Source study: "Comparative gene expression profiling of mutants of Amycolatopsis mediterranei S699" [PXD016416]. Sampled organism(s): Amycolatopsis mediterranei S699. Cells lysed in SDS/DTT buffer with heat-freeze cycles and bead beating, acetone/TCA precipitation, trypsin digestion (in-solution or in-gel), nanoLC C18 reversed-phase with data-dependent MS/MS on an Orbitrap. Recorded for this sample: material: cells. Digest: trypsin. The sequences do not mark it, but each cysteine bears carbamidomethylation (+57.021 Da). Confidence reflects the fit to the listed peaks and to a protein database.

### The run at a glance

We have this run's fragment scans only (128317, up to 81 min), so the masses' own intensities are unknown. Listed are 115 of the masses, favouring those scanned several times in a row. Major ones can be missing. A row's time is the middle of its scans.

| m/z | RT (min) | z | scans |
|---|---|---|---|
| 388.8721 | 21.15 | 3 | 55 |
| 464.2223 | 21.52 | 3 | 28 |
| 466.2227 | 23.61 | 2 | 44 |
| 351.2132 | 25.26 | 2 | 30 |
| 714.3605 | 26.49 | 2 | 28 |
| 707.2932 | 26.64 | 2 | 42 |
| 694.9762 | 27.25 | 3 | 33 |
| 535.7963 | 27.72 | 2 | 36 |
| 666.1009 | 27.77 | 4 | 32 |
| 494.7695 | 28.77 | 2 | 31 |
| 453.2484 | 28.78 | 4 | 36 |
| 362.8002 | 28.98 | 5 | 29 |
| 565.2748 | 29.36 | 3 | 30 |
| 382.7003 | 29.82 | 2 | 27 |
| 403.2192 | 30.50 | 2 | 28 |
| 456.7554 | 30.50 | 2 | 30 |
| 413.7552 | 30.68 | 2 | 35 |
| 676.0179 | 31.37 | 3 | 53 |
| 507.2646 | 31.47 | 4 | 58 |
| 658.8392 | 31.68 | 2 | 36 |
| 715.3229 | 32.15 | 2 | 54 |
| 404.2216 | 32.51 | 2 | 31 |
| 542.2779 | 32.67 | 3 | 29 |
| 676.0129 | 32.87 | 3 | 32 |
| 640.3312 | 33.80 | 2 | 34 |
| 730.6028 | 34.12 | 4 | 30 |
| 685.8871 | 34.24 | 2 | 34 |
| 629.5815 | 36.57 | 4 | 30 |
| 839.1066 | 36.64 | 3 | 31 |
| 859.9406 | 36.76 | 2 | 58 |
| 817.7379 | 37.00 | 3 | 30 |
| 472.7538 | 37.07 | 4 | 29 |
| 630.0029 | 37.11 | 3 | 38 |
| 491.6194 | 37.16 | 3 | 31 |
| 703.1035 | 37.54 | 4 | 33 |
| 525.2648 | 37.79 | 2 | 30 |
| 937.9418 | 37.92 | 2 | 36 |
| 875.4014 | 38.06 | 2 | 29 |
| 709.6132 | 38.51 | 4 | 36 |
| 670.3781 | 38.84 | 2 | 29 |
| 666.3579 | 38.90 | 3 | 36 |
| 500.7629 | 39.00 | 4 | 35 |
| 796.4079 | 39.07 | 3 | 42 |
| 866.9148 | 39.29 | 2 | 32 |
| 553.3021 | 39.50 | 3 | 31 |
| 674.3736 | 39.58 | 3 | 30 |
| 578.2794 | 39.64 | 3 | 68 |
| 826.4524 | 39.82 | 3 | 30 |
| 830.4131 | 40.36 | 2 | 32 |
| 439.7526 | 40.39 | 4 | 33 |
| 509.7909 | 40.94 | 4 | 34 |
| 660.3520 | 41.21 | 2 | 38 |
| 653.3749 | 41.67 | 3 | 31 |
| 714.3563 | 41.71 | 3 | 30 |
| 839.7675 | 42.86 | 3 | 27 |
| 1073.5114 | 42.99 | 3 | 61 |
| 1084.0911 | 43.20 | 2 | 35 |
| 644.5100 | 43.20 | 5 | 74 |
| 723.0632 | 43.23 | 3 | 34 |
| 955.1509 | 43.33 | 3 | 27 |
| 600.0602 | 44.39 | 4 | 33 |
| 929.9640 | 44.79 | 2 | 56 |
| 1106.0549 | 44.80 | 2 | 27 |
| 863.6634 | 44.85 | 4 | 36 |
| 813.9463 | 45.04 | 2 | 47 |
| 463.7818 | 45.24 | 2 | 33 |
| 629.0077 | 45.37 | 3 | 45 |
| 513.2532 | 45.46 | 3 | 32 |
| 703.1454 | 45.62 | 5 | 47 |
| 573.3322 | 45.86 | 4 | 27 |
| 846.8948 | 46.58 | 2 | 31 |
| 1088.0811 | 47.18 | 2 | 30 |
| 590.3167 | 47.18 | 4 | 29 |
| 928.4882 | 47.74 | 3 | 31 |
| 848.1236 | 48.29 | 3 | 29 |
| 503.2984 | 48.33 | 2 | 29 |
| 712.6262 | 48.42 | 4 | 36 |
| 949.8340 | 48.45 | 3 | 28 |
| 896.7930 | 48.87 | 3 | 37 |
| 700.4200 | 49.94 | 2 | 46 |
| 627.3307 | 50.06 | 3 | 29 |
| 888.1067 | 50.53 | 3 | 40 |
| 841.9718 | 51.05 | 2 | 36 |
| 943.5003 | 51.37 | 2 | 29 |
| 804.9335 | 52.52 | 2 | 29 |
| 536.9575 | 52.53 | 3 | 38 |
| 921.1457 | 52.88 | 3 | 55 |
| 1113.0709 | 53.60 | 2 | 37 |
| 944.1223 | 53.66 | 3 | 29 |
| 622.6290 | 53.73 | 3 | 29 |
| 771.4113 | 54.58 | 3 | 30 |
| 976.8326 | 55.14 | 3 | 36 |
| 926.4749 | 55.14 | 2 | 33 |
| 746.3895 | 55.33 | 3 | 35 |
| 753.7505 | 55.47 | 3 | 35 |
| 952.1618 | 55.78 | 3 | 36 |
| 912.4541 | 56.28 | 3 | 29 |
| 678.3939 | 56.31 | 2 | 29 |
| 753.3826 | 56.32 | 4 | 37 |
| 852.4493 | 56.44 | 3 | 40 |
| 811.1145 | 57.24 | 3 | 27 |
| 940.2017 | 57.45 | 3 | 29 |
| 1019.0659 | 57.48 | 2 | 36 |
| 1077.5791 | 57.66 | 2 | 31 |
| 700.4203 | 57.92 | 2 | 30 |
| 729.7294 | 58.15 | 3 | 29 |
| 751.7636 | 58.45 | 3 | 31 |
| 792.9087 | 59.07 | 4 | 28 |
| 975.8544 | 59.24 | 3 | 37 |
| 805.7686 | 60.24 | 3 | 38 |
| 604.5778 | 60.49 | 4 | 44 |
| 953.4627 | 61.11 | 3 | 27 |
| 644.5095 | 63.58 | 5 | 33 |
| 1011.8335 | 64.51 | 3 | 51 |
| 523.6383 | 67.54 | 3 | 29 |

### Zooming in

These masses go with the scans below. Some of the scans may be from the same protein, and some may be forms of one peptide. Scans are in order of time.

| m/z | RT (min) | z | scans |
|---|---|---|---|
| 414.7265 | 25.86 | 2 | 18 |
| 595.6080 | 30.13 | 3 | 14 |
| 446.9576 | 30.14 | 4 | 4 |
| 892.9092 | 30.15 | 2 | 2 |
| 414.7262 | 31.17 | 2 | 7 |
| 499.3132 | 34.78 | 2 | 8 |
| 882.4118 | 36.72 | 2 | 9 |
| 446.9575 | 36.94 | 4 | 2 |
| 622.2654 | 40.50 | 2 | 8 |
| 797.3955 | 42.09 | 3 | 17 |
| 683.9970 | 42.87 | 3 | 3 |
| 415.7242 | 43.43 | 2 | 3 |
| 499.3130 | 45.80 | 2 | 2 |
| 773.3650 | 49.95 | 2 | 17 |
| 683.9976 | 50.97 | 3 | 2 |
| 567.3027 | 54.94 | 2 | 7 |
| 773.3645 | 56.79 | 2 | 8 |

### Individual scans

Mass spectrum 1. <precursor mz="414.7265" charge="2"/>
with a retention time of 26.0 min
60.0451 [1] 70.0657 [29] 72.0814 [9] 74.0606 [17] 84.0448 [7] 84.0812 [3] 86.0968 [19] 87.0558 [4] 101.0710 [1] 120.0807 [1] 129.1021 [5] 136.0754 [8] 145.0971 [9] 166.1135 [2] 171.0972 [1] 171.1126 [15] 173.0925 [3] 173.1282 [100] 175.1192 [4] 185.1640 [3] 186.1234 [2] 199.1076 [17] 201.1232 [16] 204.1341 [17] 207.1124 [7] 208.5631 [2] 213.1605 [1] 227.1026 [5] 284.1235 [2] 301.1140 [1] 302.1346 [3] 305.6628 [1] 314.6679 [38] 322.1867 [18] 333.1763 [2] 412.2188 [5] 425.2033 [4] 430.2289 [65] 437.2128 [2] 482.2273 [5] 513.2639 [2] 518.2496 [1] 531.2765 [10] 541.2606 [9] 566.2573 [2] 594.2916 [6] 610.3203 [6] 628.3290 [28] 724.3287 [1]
Suggested sequence: SLPTPEGK (confidence 0.99)
Explained peaks: y2 204.1341, y3 333.1763, y4 430.2289, y5 531.2765, y6 628.3290, y6^2 314.6679, b2 201.1232, y1-H2O 129.1021, y2-H2O 186.1234, y4-H2O 412.2188, y5-H2O 513.2639, y6-H2O 610.3203, y6-H2O^2 305.6628, a1 60.0451, a2 173.1282, internal PT-CO 171.1126, internal PT 199.1076, internal PE 227.1026, internal PEG 284.1235, internal PTPE 425.2033, internal PTPEG 482.2273, imm(P) 70.0657, imm(T) 74.0606, imm(E-H2O) 84.0448, imm(K-NH3) 84.0812, imm(L/I) 86.0968

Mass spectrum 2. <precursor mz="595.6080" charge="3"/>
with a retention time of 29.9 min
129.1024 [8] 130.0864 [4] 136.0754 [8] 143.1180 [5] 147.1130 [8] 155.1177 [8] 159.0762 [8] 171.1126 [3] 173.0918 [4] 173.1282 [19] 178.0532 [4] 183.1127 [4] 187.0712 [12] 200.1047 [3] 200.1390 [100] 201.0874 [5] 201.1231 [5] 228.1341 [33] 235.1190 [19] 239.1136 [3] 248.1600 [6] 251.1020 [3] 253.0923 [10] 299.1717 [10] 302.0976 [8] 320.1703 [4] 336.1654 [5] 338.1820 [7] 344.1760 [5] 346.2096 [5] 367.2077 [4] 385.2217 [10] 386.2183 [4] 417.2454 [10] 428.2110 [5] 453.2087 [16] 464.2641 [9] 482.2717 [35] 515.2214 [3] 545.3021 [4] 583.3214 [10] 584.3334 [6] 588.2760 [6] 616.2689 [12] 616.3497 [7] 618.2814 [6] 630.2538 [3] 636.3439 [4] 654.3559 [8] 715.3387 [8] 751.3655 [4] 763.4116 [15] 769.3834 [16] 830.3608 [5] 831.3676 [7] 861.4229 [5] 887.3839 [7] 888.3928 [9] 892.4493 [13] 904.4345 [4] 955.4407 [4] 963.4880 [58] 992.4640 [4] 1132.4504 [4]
Suggested sequence: SIHDYVDGEDATPHTK (confidence 0.99)
Explained peaks: y1 147.1130, y2 248.1600, y3 385.2217, y4 482.2717, y5 583.3214, y6 654.3559, y7 769.3834, y9 955.4407, b2 201.1231, b3 338.1820, b4 453.2087, b5 616.2689, b6 715.3387, b7 830.3608, b8 887.3839, y1-H2O 129.1024, y1-NH3 130.0864, y3-H2O 367.2077, y4-H2O 464.2641, y6-H2O 636.3439, y7-H2O 751.3655, b2-H2O 183.1127, b3-H2O 320.1703, a2 173.1282, a5 588.2760, internal DGE 302.0976, internal TPH 336.1654, internal HDYV 515.2214, imm(Y) 136.0754

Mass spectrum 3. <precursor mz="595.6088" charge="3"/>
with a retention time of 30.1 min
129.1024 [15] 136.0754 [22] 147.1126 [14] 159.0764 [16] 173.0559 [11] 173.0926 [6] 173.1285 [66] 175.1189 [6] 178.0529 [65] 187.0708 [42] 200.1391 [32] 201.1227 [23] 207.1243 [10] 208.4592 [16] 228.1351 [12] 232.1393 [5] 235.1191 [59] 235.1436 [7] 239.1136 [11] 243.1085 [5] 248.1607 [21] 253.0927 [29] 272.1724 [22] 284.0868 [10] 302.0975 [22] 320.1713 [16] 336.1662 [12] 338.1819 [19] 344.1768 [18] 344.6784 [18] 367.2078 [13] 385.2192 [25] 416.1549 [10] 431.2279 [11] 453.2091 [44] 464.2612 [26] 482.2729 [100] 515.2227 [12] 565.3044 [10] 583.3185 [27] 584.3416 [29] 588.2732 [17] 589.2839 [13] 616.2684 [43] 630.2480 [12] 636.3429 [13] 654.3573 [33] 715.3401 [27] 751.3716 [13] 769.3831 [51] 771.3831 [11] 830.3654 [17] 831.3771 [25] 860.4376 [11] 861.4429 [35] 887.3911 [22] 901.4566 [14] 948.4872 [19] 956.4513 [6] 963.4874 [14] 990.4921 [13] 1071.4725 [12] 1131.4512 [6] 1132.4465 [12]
Same precursor as scan 2 and at about the same time. Shared peaks include that scan's b8, y1, y2, y3, y4, y5, y6 and y7.
Suggested sequence: SIHDYVDGEDATPHTK (confidence 0.99)
Explained peaks: y1 147.1126, y2 248.1607, y3 385.2192, y4 482.2729, y5 583.3185, y6 654.3573, y7 769.3831, b2 201.1227, b3 338.1819, b4 453.2091, b5 616.2684, b6 715.3401, b7 830.3654, b8 887.3911, b10 1131.4512, y1-H2O 129.1024, y3-H2O 367.2078, y4-H2O 464.2612, y5-H2O 565.3044, y6-H2O 636.3429, y7-H2O 751.3716, b3-H2O 320.1713, a2 173.1285, a5 588.2732, internal GE-CO 159.0764, internal DG 173.0559, internal AT 173.0926, internal GE 187.0708, internal PH-CO 207.1243, internal PH 235.1191, internal HT 239.1136, internal HD 253.0927, internal DGE-H2O 284.0868, internal DGE 302.0975, internal TPH 336.1662, internal HDY 416.1549, internal HDYV 515.2227, imm(Y) 136.0754

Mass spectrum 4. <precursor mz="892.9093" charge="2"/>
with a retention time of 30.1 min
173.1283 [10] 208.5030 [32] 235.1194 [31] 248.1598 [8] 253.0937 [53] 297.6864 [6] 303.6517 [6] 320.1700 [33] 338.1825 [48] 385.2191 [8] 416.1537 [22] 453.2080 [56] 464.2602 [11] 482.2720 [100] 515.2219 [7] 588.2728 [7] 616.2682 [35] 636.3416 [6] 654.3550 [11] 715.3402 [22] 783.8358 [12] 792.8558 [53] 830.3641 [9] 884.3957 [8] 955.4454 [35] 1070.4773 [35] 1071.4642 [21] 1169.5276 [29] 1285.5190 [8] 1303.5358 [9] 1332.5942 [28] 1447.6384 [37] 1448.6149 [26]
Same neutral mass as scan 3, at another charge and at about the same time. Shared peaks include scan 3's b4, b5, b6, b7, y2, y3, y4 and y6.
Suggested sequence: SIHDYVDGEDATPHTK (confidence 0.99)
Explained peaks: y2 248.1598, y3 385.2191, y4 482.2720, y6 654.3550, y9 955.4454, y10 1070.4773, y11 1169.5276, y12 1332.5942, y13 1447.6384, y14^2 792.8558, b3 338.1825, b4 453.2080, b5 616.2682, b6 715.3402, b7 830.3641, b12 1303.5358, y4-H2O 464.2602, y6-H2O 636.3416, y14-H2O^2 783.8358, b3-H2O 320.1700, b12-H2O 1285.5190, a2 173.1283, a5 588.2728, precursor-NH3^2 884.3957, internal PH 235.1194, internal HD 253.0937, internal HDY 416.1537, internal HDYV 515.2219

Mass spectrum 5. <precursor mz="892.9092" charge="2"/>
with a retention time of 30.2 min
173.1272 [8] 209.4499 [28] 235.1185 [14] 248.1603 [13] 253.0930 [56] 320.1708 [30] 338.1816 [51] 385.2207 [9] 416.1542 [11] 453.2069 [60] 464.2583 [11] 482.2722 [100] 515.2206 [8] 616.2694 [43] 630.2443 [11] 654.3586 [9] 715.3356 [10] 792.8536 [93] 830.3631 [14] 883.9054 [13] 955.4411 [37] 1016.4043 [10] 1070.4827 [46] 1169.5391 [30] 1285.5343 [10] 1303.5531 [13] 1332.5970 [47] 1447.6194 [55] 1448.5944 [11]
The same precursor as scan 4 and at about the same time. Shared peaks include that scan's y4, y6, y9, y10, y11, y12, y13 and y14^2.
Suggested sequence: SIHDYVDGEDATPHTK (confidence 0.99)
Explained peaks: y2 248.1603, y3 385.2207, y4 482.2722, y6 654.3586, y9 955.4411, y10 1070.4827, y11 1169.5391, y12 1332.5970, y13 1447.6194, y14^2 792.8536, b3 338.1816, b4 453.2069, b5 616.2694, b6 715.3356, b7 830.3631, b12 1303.5531, y4-H2O 464.2583, b3-H2O 320.1708, b12-H2O 1285.5343, a2 173.1272, precursor-H2O^2 883.9054, internal PH 235.1185, internal HD 253.0930, internal HDY 416.1542, internal HDYV 515.2206

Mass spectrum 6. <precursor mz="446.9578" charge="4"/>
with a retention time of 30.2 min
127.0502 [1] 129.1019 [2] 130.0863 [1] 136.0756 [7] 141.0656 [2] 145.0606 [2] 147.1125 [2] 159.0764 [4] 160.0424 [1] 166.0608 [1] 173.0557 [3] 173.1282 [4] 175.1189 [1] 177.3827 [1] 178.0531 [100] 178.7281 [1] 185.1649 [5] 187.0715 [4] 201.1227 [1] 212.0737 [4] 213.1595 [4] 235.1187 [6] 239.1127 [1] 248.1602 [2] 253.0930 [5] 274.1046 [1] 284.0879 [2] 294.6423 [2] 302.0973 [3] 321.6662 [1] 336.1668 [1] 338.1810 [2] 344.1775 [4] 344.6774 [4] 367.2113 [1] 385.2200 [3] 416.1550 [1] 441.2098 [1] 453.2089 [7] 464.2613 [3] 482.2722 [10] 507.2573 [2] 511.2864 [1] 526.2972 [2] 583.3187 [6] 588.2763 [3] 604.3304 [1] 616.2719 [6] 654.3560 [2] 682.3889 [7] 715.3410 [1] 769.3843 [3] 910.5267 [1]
Same neutral mass as scan 2, at another charge and at about the same time. Recurring here: that scan's b6, y1, y2, y3, y4, y5, y6 and y7.
Suggested sequence: SIHDYVDGEDATPHTK (confidence 0.99)
Explained peaks: y1 147.1125, y2 248.1602, y3 385.2200, y4 482.2722, y5 583.3187, y6 654.3560, y7 769.3843, b2 201.1227, b3 338.1810, b4 453.2089, b5 616.2719, b6 715.3410, y1-H2O 129.1019, y1-NH3 130.0863, y3-H2O 367.2113, y4-H2O 464.2613, a2 173.1282, a5 588.2763, internal DGE-H2O 284.0879, internal DGE 302.0973, internal TPH 336.1668, internal HDY 416.1550, imm(Y) 136.0756

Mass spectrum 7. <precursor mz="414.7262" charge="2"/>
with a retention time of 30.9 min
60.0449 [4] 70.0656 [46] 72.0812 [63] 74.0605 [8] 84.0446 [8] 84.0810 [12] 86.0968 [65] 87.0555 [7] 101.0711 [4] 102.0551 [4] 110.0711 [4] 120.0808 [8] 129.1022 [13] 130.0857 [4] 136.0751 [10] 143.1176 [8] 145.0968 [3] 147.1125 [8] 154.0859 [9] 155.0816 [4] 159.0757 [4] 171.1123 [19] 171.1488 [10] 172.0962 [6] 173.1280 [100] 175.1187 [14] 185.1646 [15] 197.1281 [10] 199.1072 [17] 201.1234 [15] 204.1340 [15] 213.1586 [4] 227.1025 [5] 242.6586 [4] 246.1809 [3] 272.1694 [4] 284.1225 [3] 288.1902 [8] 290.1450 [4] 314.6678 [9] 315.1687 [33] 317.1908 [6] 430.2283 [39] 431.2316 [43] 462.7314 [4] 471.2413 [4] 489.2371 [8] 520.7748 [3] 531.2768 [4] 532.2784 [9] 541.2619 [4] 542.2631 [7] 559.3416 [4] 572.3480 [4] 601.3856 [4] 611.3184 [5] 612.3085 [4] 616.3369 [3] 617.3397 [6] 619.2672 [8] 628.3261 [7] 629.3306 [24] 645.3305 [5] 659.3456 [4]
Same precursor as scan 1, but 5 min later. Shared peaks include that scan's b2, y2, y4, y5, y6 and y6^2.
Suggested sequence: SLPTPEGK (confidence 0.98)
Explained peaks: y1 147.1125, y2 204.1340, y4 430.2283, y5 531.2768, y6 628.3261, y6^2 314.6678, b2 201.1234, y1-H2O 129.1022, y1-NH3 130.0857, y3-H2O 315.1687, a1 60.0449, a2 173.1280, internal PT-CO 171.1123, internal PT 199.1072, internal PE 227.1025, internal PEG 284.1225, imm(P) 70.0656, imm(T) 74.0605, imm(E-H2O) 84.0446, imm(K-NH3) 84.0810, imm(L/I) 86.0968, imm(E) 102.0551

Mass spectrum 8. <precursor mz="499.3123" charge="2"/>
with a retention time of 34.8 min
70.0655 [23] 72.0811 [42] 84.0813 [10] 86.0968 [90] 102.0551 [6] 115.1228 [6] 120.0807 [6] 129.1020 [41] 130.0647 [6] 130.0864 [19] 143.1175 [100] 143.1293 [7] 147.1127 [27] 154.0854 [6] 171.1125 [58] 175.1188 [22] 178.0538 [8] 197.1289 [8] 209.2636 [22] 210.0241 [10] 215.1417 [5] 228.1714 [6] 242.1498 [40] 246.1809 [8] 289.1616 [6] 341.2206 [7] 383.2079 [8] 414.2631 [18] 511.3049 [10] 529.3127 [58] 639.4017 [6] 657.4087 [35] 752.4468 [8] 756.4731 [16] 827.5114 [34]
Suggested sequence: GLAVKPWVK (confidence 0.99)
Explained peaks: y1 147.1127, y2 246.1809, y4 529.3127, y5 657.4087, y6 756.4731, y7 827.5114, y7^2 414.2631, b2 171.1125, b3 242.1498, b4 341.2206, b7 752.4468, y1-H2O 129.1020, y1-NH3 130.0864, y2-H2O 228.1714, y4-H2O 511.3049, a2 143.1175, internal PWV 383.2079, imm(P) 70.0655, imm(V) 72.0811, imm(K-NH3) 84.0813, imm(L/I) 86.0968

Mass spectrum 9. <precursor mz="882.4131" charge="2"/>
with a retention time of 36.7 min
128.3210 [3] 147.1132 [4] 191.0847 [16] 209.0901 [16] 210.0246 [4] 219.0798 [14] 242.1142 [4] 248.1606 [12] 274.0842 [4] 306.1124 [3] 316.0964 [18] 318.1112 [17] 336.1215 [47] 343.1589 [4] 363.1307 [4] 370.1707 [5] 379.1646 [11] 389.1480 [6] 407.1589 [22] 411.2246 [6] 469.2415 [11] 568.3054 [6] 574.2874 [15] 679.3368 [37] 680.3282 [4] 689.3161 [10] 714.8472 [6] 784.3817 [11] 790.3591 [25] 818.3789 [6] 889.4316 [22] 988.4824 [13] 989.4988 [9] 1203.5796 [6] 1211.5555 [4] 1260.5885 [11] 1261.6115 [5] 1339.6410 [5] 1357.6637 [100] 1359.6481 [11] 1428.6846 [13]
Suggested sequence: TSM[Oxidation]APGSQVVTDYYTK (confidence 0.99)
Explained peaks: y1 147.1132, y2 248.1606, y3 411.2246, y4 574.2874, y5 689.3161, y6 790.3591, y7 889.4316, y8 988.4824, y10 1203.5796, y11 1260.5885, y12 1357.6637, y12^2 679.3368, y13 1428.6846, y13^2 714.8472, b3 336.1215, b4 407.1589, y12-H2O 1339.6410, b3-H2O 318.1112, b4-CH4SO 343.1589, b4-H2O 389.1480, a4 379.1646, internal M[Oxidation]A-CO 191.0847, internal M[Oxidation]A 219.0798, internal PGS 242.1142, internal SM[Oxidation]A 306.1124, internal PGSQ 370.1707, internal PGSQV 469.2415, internal PGSQVV 568.3054

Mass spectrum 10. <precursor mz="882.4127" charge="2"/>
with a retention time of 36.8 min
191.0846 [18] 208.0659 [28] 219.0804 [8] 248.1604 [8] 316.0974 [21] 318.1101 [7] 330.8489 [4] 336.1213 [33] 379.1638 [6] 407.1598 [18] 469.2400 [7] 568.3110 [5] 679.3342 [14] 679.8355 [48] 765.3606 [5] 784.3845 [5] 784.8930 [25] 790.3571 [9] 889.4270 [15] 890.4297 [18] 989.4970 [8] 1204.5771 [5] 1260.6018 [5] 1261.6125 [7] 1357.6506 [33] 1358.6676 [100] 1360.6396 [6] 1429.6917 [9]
Same precursor as scan 9 and at about the same time. Recurring here: scan 9's b3, b4, y2, y6, y7, y11, y12 and y12^2.
Suggested sequence: TSM[Oxidation]APGSQVVTDYYTK (confidence 0.90)
Explained peaks: y2 248.1604, y6 790.3571, y7 889.4270, y11 1260.6018, y12 1357.6506, y12^2 679.3342, b3 336.1213, b4 407.1598, b3-H2O 318.1101, a4 379.1638, internal PGSQV 469.2400, internal PGSQVV 568.3110, y11 M+1 1261.6125

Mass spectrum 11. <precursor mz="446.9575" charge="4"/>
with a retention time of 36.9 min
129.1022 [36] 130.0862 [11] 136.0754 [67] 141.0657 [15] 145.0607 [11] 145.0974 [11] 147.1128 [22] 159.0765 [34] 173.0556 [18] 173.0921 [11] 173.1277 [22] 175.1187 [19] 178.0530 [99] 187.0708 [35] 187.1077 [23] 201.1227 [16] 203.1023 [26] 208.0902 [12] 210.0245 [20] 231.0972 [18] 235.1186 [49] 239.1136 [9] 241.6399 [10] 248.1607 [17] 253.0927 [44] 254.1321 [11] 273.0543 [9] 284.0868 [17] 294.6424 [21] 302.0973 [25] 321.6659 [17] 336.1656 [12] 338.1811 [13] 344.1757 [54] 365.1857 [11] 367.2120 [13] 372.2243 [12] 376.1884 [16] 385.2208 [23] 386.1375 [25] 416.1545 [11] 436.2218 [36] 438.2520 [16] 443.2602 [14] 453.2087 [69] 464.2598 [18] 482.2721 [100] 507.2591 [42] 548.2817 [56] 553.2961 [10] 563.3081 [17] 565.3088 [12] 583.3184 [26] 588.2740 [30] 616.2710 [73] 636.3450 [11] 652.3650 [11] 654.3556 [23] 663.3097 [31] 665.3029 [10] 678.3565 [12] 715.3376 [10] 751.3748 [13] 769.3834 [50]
The same precursor as scan 6, but 7 min later. The peaks in common include that scan's b6, y1, y2, y3, y4, y5, y6 and y7.
Suggested sequence: SIHDYVDGEDATPHTK (confidence 0.99)
Explained peaks: y1 147.1128, y2 248.1607, y3 385.2208, y4 482.2721, y4^2 241.6399, y5 583.3184, y6 654.3556, y7 769.3834, b2 201.1227, b3 338.1811, b4 453.2087, b5 616.2710, b6 715.3376, y1-H2O 129.1022, y1-NH3 130.0862, y3-H2O 367.2120, y4-H2O 464.2598, y5-H2O 565.3088, y6-H2O 636.3450, y7-H2O 751.3748, y7-H2O^2 376.1884, a2 173.1277, a5 588.2740, internal DGE-H2O 284.0868, internal DGE 302.0973, internal TPH 336.1656, internal HDY 416.1545, imm(Y) 136.0754

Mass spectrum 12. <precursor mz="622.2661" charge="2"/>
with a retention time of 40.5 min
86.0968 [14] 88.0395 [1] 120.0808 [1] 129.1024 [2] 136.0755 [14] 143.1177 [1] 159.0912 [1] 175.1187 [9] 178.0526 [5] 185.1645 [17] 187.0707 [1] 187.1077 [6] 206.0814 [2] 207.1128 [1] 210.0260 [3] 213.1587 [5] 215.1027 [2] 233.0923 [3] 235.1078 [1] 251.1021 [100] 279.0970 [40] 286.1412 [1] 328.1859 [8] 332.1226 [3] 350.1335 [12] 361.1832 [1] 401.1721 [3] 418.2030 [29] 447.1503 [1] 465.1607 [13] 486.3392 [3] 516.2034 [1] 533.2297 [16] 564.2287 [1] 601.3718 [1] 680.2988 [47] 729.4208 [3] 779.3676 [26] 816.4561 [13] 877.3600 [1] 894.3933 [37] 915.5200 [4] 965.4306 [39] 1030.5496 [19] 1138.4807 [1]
Suggested sequence: DYADVFDGGER (confidence 0.99)
Explained peaks: y1 175.1187, y3 361.1832, y4 418.2030, y5 533.2297, y6 680.2988, y7 779.3676, y8 894.3933, y9 965.4306, b2 279.0970, b3 350.1335, b4 465.1607, b5 564.2287, y5-NH3 516.2034, y8-NH3 877.3600, b3-H2O 332.1226, b4-H2O 447.1503, a1 88.0395, a2 251.1021, internal AD 187.0707, internal DV-CO 187.1077, internal YA-CO 207.1128, internal DV 215.1027, internal YA 235.1078, internal ADV 286.1412, imm(F) 120.0808, imm(Y) 136.0755
Another precursor seems to contribute: LVDVSQDVIVR, 2+, precursor 621.86. Ions: b2 213.1587, b3 328.1859, y4 486.3392, y6 729.4208, y7 816.4561, y8 915.5200, y9 1030.5496

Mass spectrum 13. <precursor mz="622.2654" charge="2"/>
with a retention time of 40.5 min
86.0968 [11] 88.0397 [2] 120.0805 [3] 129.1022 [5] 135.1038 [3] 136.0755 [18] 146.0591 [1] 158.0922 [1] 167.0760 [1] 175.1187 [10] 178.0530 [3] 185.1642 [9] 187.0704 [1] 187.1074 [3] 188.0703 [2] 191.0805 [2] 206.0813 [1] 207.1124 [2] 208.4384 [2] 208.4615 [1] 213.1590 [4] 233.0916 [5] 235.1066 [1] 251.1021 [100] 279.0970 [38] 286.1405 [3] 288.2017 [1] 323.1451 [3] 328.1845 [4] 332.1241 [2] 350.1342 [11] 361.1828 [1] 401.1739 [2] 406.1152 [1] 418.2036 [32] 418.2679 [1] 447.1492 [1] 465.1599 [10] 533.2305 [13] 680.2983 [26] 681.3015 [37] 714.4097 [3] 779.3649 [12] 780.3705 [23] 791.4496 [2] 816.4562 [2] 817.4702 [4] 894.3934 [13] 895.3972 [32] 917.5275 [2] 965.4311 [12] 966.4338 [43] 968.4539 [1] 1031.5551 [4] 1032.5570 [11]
The same precursor as scan 12 and at about the same time. Shared peaks include scan 12's y1, y3, y4, y5, y6, y7, y8 and y9.
Suggested sequence: DYADVFDGGER (confidence 0.99)
Explained peaks: y1 175.1187, y3 361.1828, y4 418.2036, y5 533.2305, y6 680.2983, y7 779.3649, y8 894.3934, y9 965.4311, b2 279.0970, b3 350.1342, b4 465.1599, y1-NH3 158.0922, y4-NH3 401.1739, b3-H2O 332.1241, b4-H2O 447.1492, a1 88.0397, a2 251.1021, internal AD 187.0704, internal YA-CO 207.1124, internal YA 235.1066, internal ADV 286.1405, imm(F) 120.0805, imm(Y) 136.0755

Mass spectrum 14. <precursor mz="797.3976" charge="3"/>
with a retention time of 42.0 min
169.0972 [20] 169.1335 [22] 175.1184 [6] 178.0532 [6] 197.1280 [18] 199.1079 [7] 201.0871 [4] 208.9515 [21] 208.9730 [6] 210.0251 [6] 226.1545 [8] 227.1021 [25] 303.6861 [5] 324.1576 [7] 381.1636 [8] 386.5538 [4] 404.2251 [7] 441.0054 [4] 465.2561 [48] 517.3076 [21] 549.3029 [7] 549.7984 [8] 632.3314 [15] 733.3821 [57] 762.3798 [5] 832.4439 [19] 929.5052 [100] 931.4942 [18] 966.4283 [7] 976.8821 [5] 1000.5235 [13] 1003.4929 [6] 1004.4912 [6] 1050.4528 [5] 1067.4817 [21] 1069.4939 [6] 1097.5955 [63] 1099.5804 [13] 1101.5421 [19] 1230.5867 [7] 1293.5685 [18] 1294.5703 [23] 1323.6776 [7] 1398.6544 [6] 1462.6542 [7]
Suggested sequence: KPPYFEGM[Oxidation]TPEPAPVTDITGAR (confidence 0.99)
Explained peaks: y1 175.1184, y4 404.2251, y5 517.3076, y6 632.3314, y7 733.3821, y8 832.4439, y9 929.5052, y9^2 465.2561, y10 1000.5235, y11 1097.5955, y11^2 549.3029, y13 1323.6776, b2 226.1545, b6 762.3798, b8 966.4283, b9 1067.4817, b11 1293.5685, b9-NH3 1050.4528, internal PA 169.0972, internal PV-CO 169.1335, internal PV 197.1280, internal TP 199.1079, internal PE 227.1021, b11 M+1 1294.5703

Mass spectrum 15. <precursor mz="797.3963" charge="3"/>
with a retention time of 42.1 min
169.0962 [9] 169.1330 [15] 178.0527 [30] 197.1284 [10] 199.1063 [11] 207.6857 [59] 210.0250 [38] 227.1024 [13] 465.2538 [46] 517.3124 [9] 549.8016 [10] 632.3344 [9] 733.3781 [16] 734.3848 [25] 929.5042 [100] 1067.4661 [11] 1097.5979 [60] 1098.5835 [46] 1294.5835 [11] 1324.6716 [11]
Same precursor as scan 14 and at about the same time. Shared peaks include scan 14's b9, y5, y6, y7, y9, y9^2 and y11.
Suggested sequence: KPPYFEGM[Oxidation]TPEPAPVTDITGAR (confidence 0.90)
Explained peaks: y5 517.3124, y6 632.3344, y7 733.3781, y9 929.5042, y9^2 465.2538, y11 1097.5979, b9 1067.4661, internal PA 169.0962, internal PV-CO 169.1330, internal PV 197.1284, internal TP 199.1063, internal PE 227.1024

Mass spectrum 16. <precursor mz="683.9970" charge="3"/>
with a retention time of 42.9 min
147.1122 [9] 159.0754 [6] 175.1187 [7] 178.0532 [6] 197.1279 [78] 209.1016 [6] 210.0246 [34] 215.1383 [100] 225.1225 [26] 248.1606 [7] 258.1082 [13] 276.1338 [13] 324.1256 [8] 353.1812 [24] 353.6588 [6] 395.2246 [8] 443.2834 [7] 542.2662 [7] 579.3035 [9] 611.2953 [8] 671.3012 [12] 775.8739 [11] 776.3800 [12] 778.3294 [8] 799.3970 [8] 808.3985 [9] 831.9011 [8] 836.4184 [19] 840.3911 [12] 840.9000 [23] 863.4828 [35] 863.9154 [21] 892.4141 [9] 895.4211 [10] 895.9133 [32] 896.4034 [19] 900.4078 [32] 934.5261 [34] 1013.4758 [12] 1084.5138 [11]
Suggested sequence: EIQETIDHAITQEM[Oxidation]FTK (confidence 0.99)
Explained peaks: y1 147.1122, y2 248.1606, y3 395.2246, y4 542.2662, y5 671.3012, y7 900.4078, y8 1013.4758, y9 1084.5138, y10^2 611.2953, y13^2 775.8739, y14^2 840.3911, y14-CH4SO^2 808.3985, y15-H2O^2 895.4211, y15-NH3^2 895.9133, b2-H2O 225.1225, b3-H2O 353.1812, a2 215.1383, internal HA 209.1016, internal QE 258.1082, internal DHA 324.1256, y13^2 M+1 776.3800, y14^2 M+1 840.9000

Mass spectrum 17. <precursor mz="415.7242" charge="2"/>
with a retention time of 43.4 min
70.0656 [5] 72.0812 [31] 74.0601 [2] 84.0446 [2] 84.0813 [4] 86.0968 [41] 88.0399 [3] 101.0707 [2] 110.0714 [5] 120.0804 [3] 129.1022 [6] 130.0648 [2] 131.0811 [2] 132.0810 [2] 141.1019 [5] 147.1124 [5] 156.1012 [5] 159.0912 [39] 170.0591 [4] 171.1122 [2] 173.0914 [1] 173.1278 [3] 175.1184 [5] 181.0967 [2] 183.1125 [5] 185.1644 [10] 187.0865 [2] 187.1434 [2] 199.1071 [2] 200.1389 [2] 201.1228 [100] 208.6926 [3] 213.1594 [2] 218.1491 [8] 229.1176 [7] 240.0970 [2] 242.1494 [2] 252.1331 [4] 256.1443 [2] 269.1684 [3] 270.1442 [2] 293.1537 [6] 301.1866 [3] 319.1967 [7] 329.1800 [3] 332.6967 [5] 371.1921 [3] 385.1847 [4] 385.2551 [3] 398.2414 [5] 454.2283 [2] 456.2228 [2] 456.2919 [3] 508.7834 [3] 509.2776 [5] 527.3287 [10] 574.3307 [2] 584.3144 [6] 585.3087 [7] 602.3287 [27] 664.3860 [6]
Suggested sequence: no confident match

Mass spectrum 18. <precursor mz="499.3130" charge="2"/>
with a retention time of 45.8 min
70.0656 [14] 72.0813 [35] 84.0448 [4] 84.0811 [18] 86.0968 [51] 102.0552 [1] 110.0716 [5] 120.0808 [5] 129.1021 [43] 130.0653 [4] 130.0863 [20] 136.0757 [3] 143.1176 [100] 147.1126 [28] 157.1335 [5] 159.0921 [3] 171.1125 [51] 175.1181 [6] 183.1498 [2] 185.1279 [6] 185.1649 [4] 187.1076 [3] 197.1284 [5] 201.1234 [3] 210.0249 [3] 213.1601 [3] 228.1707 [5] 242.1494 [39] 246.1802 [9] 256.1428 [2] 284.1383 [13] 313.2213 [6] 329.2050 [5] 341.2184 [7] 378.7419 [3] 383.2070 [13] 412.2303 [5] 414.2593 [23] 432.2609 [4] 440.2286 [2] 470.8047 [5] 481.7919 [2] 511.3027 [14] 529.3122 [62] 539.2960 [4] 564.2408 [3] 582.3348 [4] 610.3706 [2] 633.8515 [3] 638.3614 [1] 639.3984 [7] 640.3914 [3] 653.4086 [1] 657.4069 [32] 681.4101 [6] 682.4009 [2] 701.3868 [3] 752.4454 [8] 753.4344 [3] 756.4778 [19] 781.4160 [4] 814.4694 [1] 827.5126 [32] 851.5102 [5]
The same precursor as scan 8, but 11 min later. Recurring here: that scan's b7, y1, y2, y4, y5, y6, y7 and y7^2.
Suggested sequence: GLAVKPWVK (confidence 0.99)
Explained peaks: y1 147.1126, y2 246.1802, y3 432.2609, y4 529.3122, y5 657.4069, y5^2 329.2050, y6 756.4778, y6^2 378.7419, y7 827.5126, y7^2 414.2593, y8^2 470.8047, b2 171.1125, b3 242.1494, b4 341.2184, b7 752.4454, b8 851.5102, y1-H2O 129.1021, y1-NH3 130.0863, y2-H2O 228.1707, y4-H2O 511.3027, a2 143.1176, a4 313.2213, internal LA-CO 157.1335, internal LA 185.1279, internal PW-CO 256.1428, internal PW 284.1383, internal PWV 383.2070, internal KPW 412.2303, imm(P) 70.0656, imm(V) 72.0813, imm(K-NH3) 84.0811, imm(L/I) 86.0968, imm(W) 159.0921

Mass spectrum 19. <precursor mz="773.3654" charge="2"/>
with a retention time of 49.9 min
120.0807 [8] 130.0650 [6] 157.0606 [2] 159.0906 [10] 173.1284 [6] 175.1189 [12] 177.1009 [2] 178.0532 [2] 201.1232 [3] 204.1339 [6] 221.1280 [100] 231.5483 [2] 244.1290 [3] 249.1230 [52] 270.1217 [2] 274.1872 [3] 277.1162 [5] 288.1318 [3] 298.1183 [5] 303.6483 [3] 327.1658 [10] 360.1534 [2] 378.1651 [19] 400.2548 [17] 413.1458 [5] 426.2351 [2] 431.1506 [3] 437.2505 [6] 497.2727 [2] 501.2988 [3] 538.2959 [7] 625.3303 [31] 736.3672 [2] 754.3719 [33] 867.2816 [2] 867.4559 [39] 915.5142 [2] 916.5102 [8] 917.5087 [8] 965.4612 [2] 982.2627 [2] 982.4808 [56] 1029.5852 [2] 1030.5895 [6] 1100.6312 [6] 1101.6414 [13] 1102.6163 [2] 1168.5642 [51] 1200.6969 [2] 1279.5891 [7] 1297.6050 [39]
Suggested sequence: TFEWDLESTYVR (confidence 0.99)
Explained peaks: y1 175.1189, y2 274.1872, y3 437.2505, y4 538.2959, y5 625.3303, y6 754.3719, y7 867.4559, y8 982.4808, y9 1168.5642, y10 1297.6050, b2 249.1230, b3 378.1651, y6-H2O 736.3672, y8-NH3 965.4612, y10-H2O 1279.5891, b3-H2O 360.1534, a2 221.1280, internal FE 277.1162, imm(F) 120.0807, imm(W) 159.0906
Another precursor seems to contribute: SGVTVAISDVLTPVGK, 2+, precursor 771.94. Ions: y2 204.1339, b3 244.1290, y4 400.2548, y5 501.2988, y9 915.5142

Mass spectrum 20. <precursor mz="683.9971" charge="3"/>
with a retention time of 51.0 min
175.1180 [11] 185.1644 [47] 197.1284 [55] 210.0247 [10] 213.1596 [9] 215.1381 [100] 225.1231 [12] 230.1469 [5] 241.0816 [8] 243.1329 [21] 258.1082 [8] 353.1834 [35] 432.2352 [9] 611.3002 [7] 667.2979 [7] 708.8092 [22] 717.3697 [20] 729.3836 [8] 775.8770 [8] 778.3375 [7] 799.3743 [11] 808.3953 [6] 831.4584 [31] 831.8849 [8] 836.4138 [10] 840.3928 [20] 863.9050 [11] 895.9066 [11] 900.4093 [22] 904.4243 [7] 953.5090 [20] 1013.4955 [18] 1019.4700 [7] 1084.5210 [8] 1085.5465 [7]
The same precursor as scan 16, but 8 min later. Recurring here: that scan's y7, y8, y9, y10^2, y13^2 and y14^2.
Suggested sequence: EIQETIDHAITQEM[Oxidation]FTK (confidence 0.99)
Explained peaks: y6 799.3743, y7 900.4093, y8 1013.4955, y9 1084.5210, y10^2 611.3002, y13^2 775.8770, y14^2 840.3928, y15^2 904.4243, b2 243.1329, y2-H2O 230.1469, y7-CH4SO 836.4138, y14-CH4SO^2 808.3953, y14-NH3^2 831.8849, y15-NH3^2 895.9066, b2-H2O 225.1231, b3-H2O 353.1834, b9-H2O 1019.4700, a2 215.1381, internal QE 258.1082

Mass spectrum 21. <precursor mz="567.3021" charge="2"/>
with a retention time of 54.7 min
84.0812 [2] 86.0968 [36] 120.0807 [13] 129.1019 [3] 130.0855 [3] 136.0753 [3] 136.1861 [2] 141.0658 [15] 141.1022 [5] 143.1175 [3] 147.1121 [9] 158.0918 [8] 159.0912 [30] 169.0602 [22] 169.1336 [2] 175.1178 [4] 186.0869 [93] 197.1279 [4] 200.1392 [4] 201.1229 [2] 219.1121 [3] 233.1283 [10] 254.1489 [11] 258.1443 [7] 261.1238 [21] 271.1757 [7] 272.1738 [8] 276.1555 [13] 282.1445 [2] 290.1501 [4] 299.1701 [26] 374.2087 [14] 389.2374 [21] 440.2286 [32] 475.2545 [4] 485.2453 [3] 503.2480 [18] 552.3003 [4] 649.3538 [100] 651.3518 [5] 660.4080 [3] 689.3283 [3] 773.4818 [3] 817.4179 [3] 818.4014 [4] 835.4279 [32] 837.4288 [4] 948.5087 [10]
Suggested sequence: ANLWPYLEK (confidence 0.99)
Explained peaks: y1 147.1121, y2 276.1555, y3 389.2374, y4 552.3003, y5 649.3538, y6 835.4279, y7 948.5087, b2 186.0869, b3 299.1701, b4 485.2453, y1-H2O 129.1019, y1-NH3 130.0855, y2-H2O 258.1443, y6-H2O 817.4179, y6-NH3 818.4014, b2-NH3 169.0602, b3-NH3 282.1445, a2 158.0918, a3 271.1757, internal PY-CO 233.1283, internal PY 261.1238, internal PYL 374.2087, internal PYLE 503.2480, imm(K-NH3) 84.0812, imm(L/I) 86.0968, imm(Y) 136.0753, imm(W) 159.0912

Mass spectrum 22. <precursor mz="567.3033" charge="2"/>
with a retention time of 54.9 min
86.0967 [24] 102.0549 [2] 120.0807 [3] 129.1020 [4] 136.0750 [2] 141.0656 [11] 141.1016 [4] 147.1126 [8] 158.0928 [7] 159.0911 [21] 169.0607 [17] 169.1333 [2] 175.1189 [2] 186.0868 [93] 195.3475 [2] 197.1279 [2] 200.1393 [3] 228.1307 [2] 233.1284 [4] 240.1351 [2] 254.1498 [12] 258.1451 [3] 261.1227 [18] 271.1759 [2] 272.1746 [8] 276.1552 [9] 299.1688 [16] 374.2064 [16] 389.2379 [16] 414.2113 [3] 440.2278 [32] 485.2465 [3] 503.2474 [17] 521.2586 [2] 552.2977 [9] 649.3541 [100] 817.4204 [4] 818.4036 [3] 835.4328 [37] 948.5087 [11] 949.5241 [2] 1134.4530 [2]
Same precursor as scan 21 and at about the same time. Shared peaks include scan 21's b4, y1, y2, y3, y4, y5, y6 and y7.
Suggested sequence: ANLWPYLEK (confidence 0.99)
Explained peaks: y1 147.1126, y2 276.1552, y3 389.2379, y4 552.2977, y5 649.3541, y6 835.4328, y7 948.5087, b2 186.0868, b3 299.1688, b4 485.2465, y1-H2O 129.1020, y2-H2O 258.1451, y6-H2O 817.4204, y6-NH3 818.4036, b2-NH3 169.0607, a2 158.0928, a3 271.1759, internal PY-CO 233.1284, internal PY 261.1227, internal PYL 374.2064, internal NLW 414.2113, internal PYLE 503.2474, imm(L/I) 86.0967, imm(E) 102.0549, imm(Y) 136.0750, imm(W) 159.0911

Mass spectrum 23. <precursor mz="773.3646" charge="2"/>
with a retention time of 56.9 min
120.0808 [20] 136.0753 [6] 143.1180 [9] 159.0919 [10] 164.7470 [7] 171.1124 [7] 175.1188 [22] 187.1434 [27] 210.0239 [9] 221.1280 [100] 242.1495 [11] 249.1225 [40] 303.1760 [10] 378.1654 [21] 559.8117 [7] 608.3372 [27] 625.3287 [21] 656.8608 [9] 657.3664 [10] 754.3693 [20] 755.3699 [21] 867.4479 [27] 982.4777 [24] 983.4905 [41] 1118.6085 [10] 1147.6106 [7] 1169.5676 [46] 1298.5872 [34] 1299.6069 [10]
Same precursor as scan 19, but 7 min later. Recurring here: scan 19's b2, b3, y1, y5, y6, y7 and y8.
Suggested sequence: TFEWDLESTYVR (confidence 0.99)
Explained peaks: y1 175.1188, y5 625.3287, y6 754.3693, y7 867.4479, y8 982.4777, b2 249.1225, b3 378.1654, a2 221.1280, imm(F) 120.0808, imm(Y) 136.0753, imm(W) 159.0919

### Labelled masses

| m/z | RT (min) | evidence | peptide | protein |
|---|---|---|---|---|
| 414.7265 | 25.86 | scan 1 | SLPTPEGK | Aconitate hydratase A (A0A9R0NZK6) |
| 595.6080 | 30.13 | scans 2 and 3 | SIHDYVDGEDATPHTK | Aconitate hydratase A (A0A9R0NZK6) |
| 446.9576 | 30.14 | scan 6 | SIHDYVDGEDATPHTK | Aconitate hydratase A (A0A9R0NZK6) |
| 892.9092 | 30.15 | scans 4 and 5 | SIHDYVDGEDATPHTK | Aconitate hydratase A (A0A9R0NZK6) |
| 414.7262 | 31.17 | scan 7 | SLPTPEGK | Aconitate hydratase A (A0A9R0NZK6) |
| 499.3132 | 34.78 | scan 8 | GLAVKPWVK | Aconitate hydratase A (A0A9R0NZK6) |
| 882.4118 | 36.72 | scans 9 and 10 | TSM[Oxidation]APGSQVVTDYYTK | Aconitate hydratase A (A0A9R0NZK6) |
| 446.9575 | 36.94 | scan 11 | SIHDYVDGEDATPHTK | Aconitate hydratase A (A0A9R0NZK6) |
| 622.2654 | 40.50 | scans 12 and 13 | DYADVFDGGER | Aconitate hydratase A (A0A9R0NZK6) |
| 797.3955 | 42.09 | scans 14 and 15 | KPPYFEGM[Oxidation]TPEPAPVTDITGAR | Aconitate hydratase A (A0A9R0NZK6) |
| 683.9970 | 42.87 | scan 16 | EIQETIDHAITQEM[Oxidation]FTK | Aconitate hydratase A (A0A9R0NZK6) |
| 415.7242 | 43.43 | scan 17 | unassigned | - |
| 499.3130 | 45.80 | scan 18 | GLAVKPWVK | Aconitate hydratase A (A0A9R0NZK6) |
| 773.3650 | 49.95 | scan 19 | TFEWDLESTYVR | Aconitate hydratase A (A0A9R0NZK6) |
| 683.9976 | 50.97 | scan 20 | EIQETIDHAITQEM[Oxidation]FTK | Aconitate hydratase A (A0A9R0NZK6) |
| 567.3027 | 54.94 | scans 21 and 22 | ANLWPYLEK | Aconitate hydratase A (A0A9R0NZK6) |
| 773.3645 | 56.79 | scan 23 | TFEWDLESTYVR | Aconitate hydratase A (A0A9R0NZK6) |

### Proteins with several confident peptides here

- Scans 1, 2, 3, 4, 5, 6, 7, 8, 9, 10, 11, 12, 13, 14, 15, 16, 18, 19, 20, 21, 22 and 23: 9 peptides of Aconitate hydratase A (RAM_25225, A0A9R0NZK6). These scans cover residues 391-406, 497-530, 632-659 and 662-703 of its 937 residues.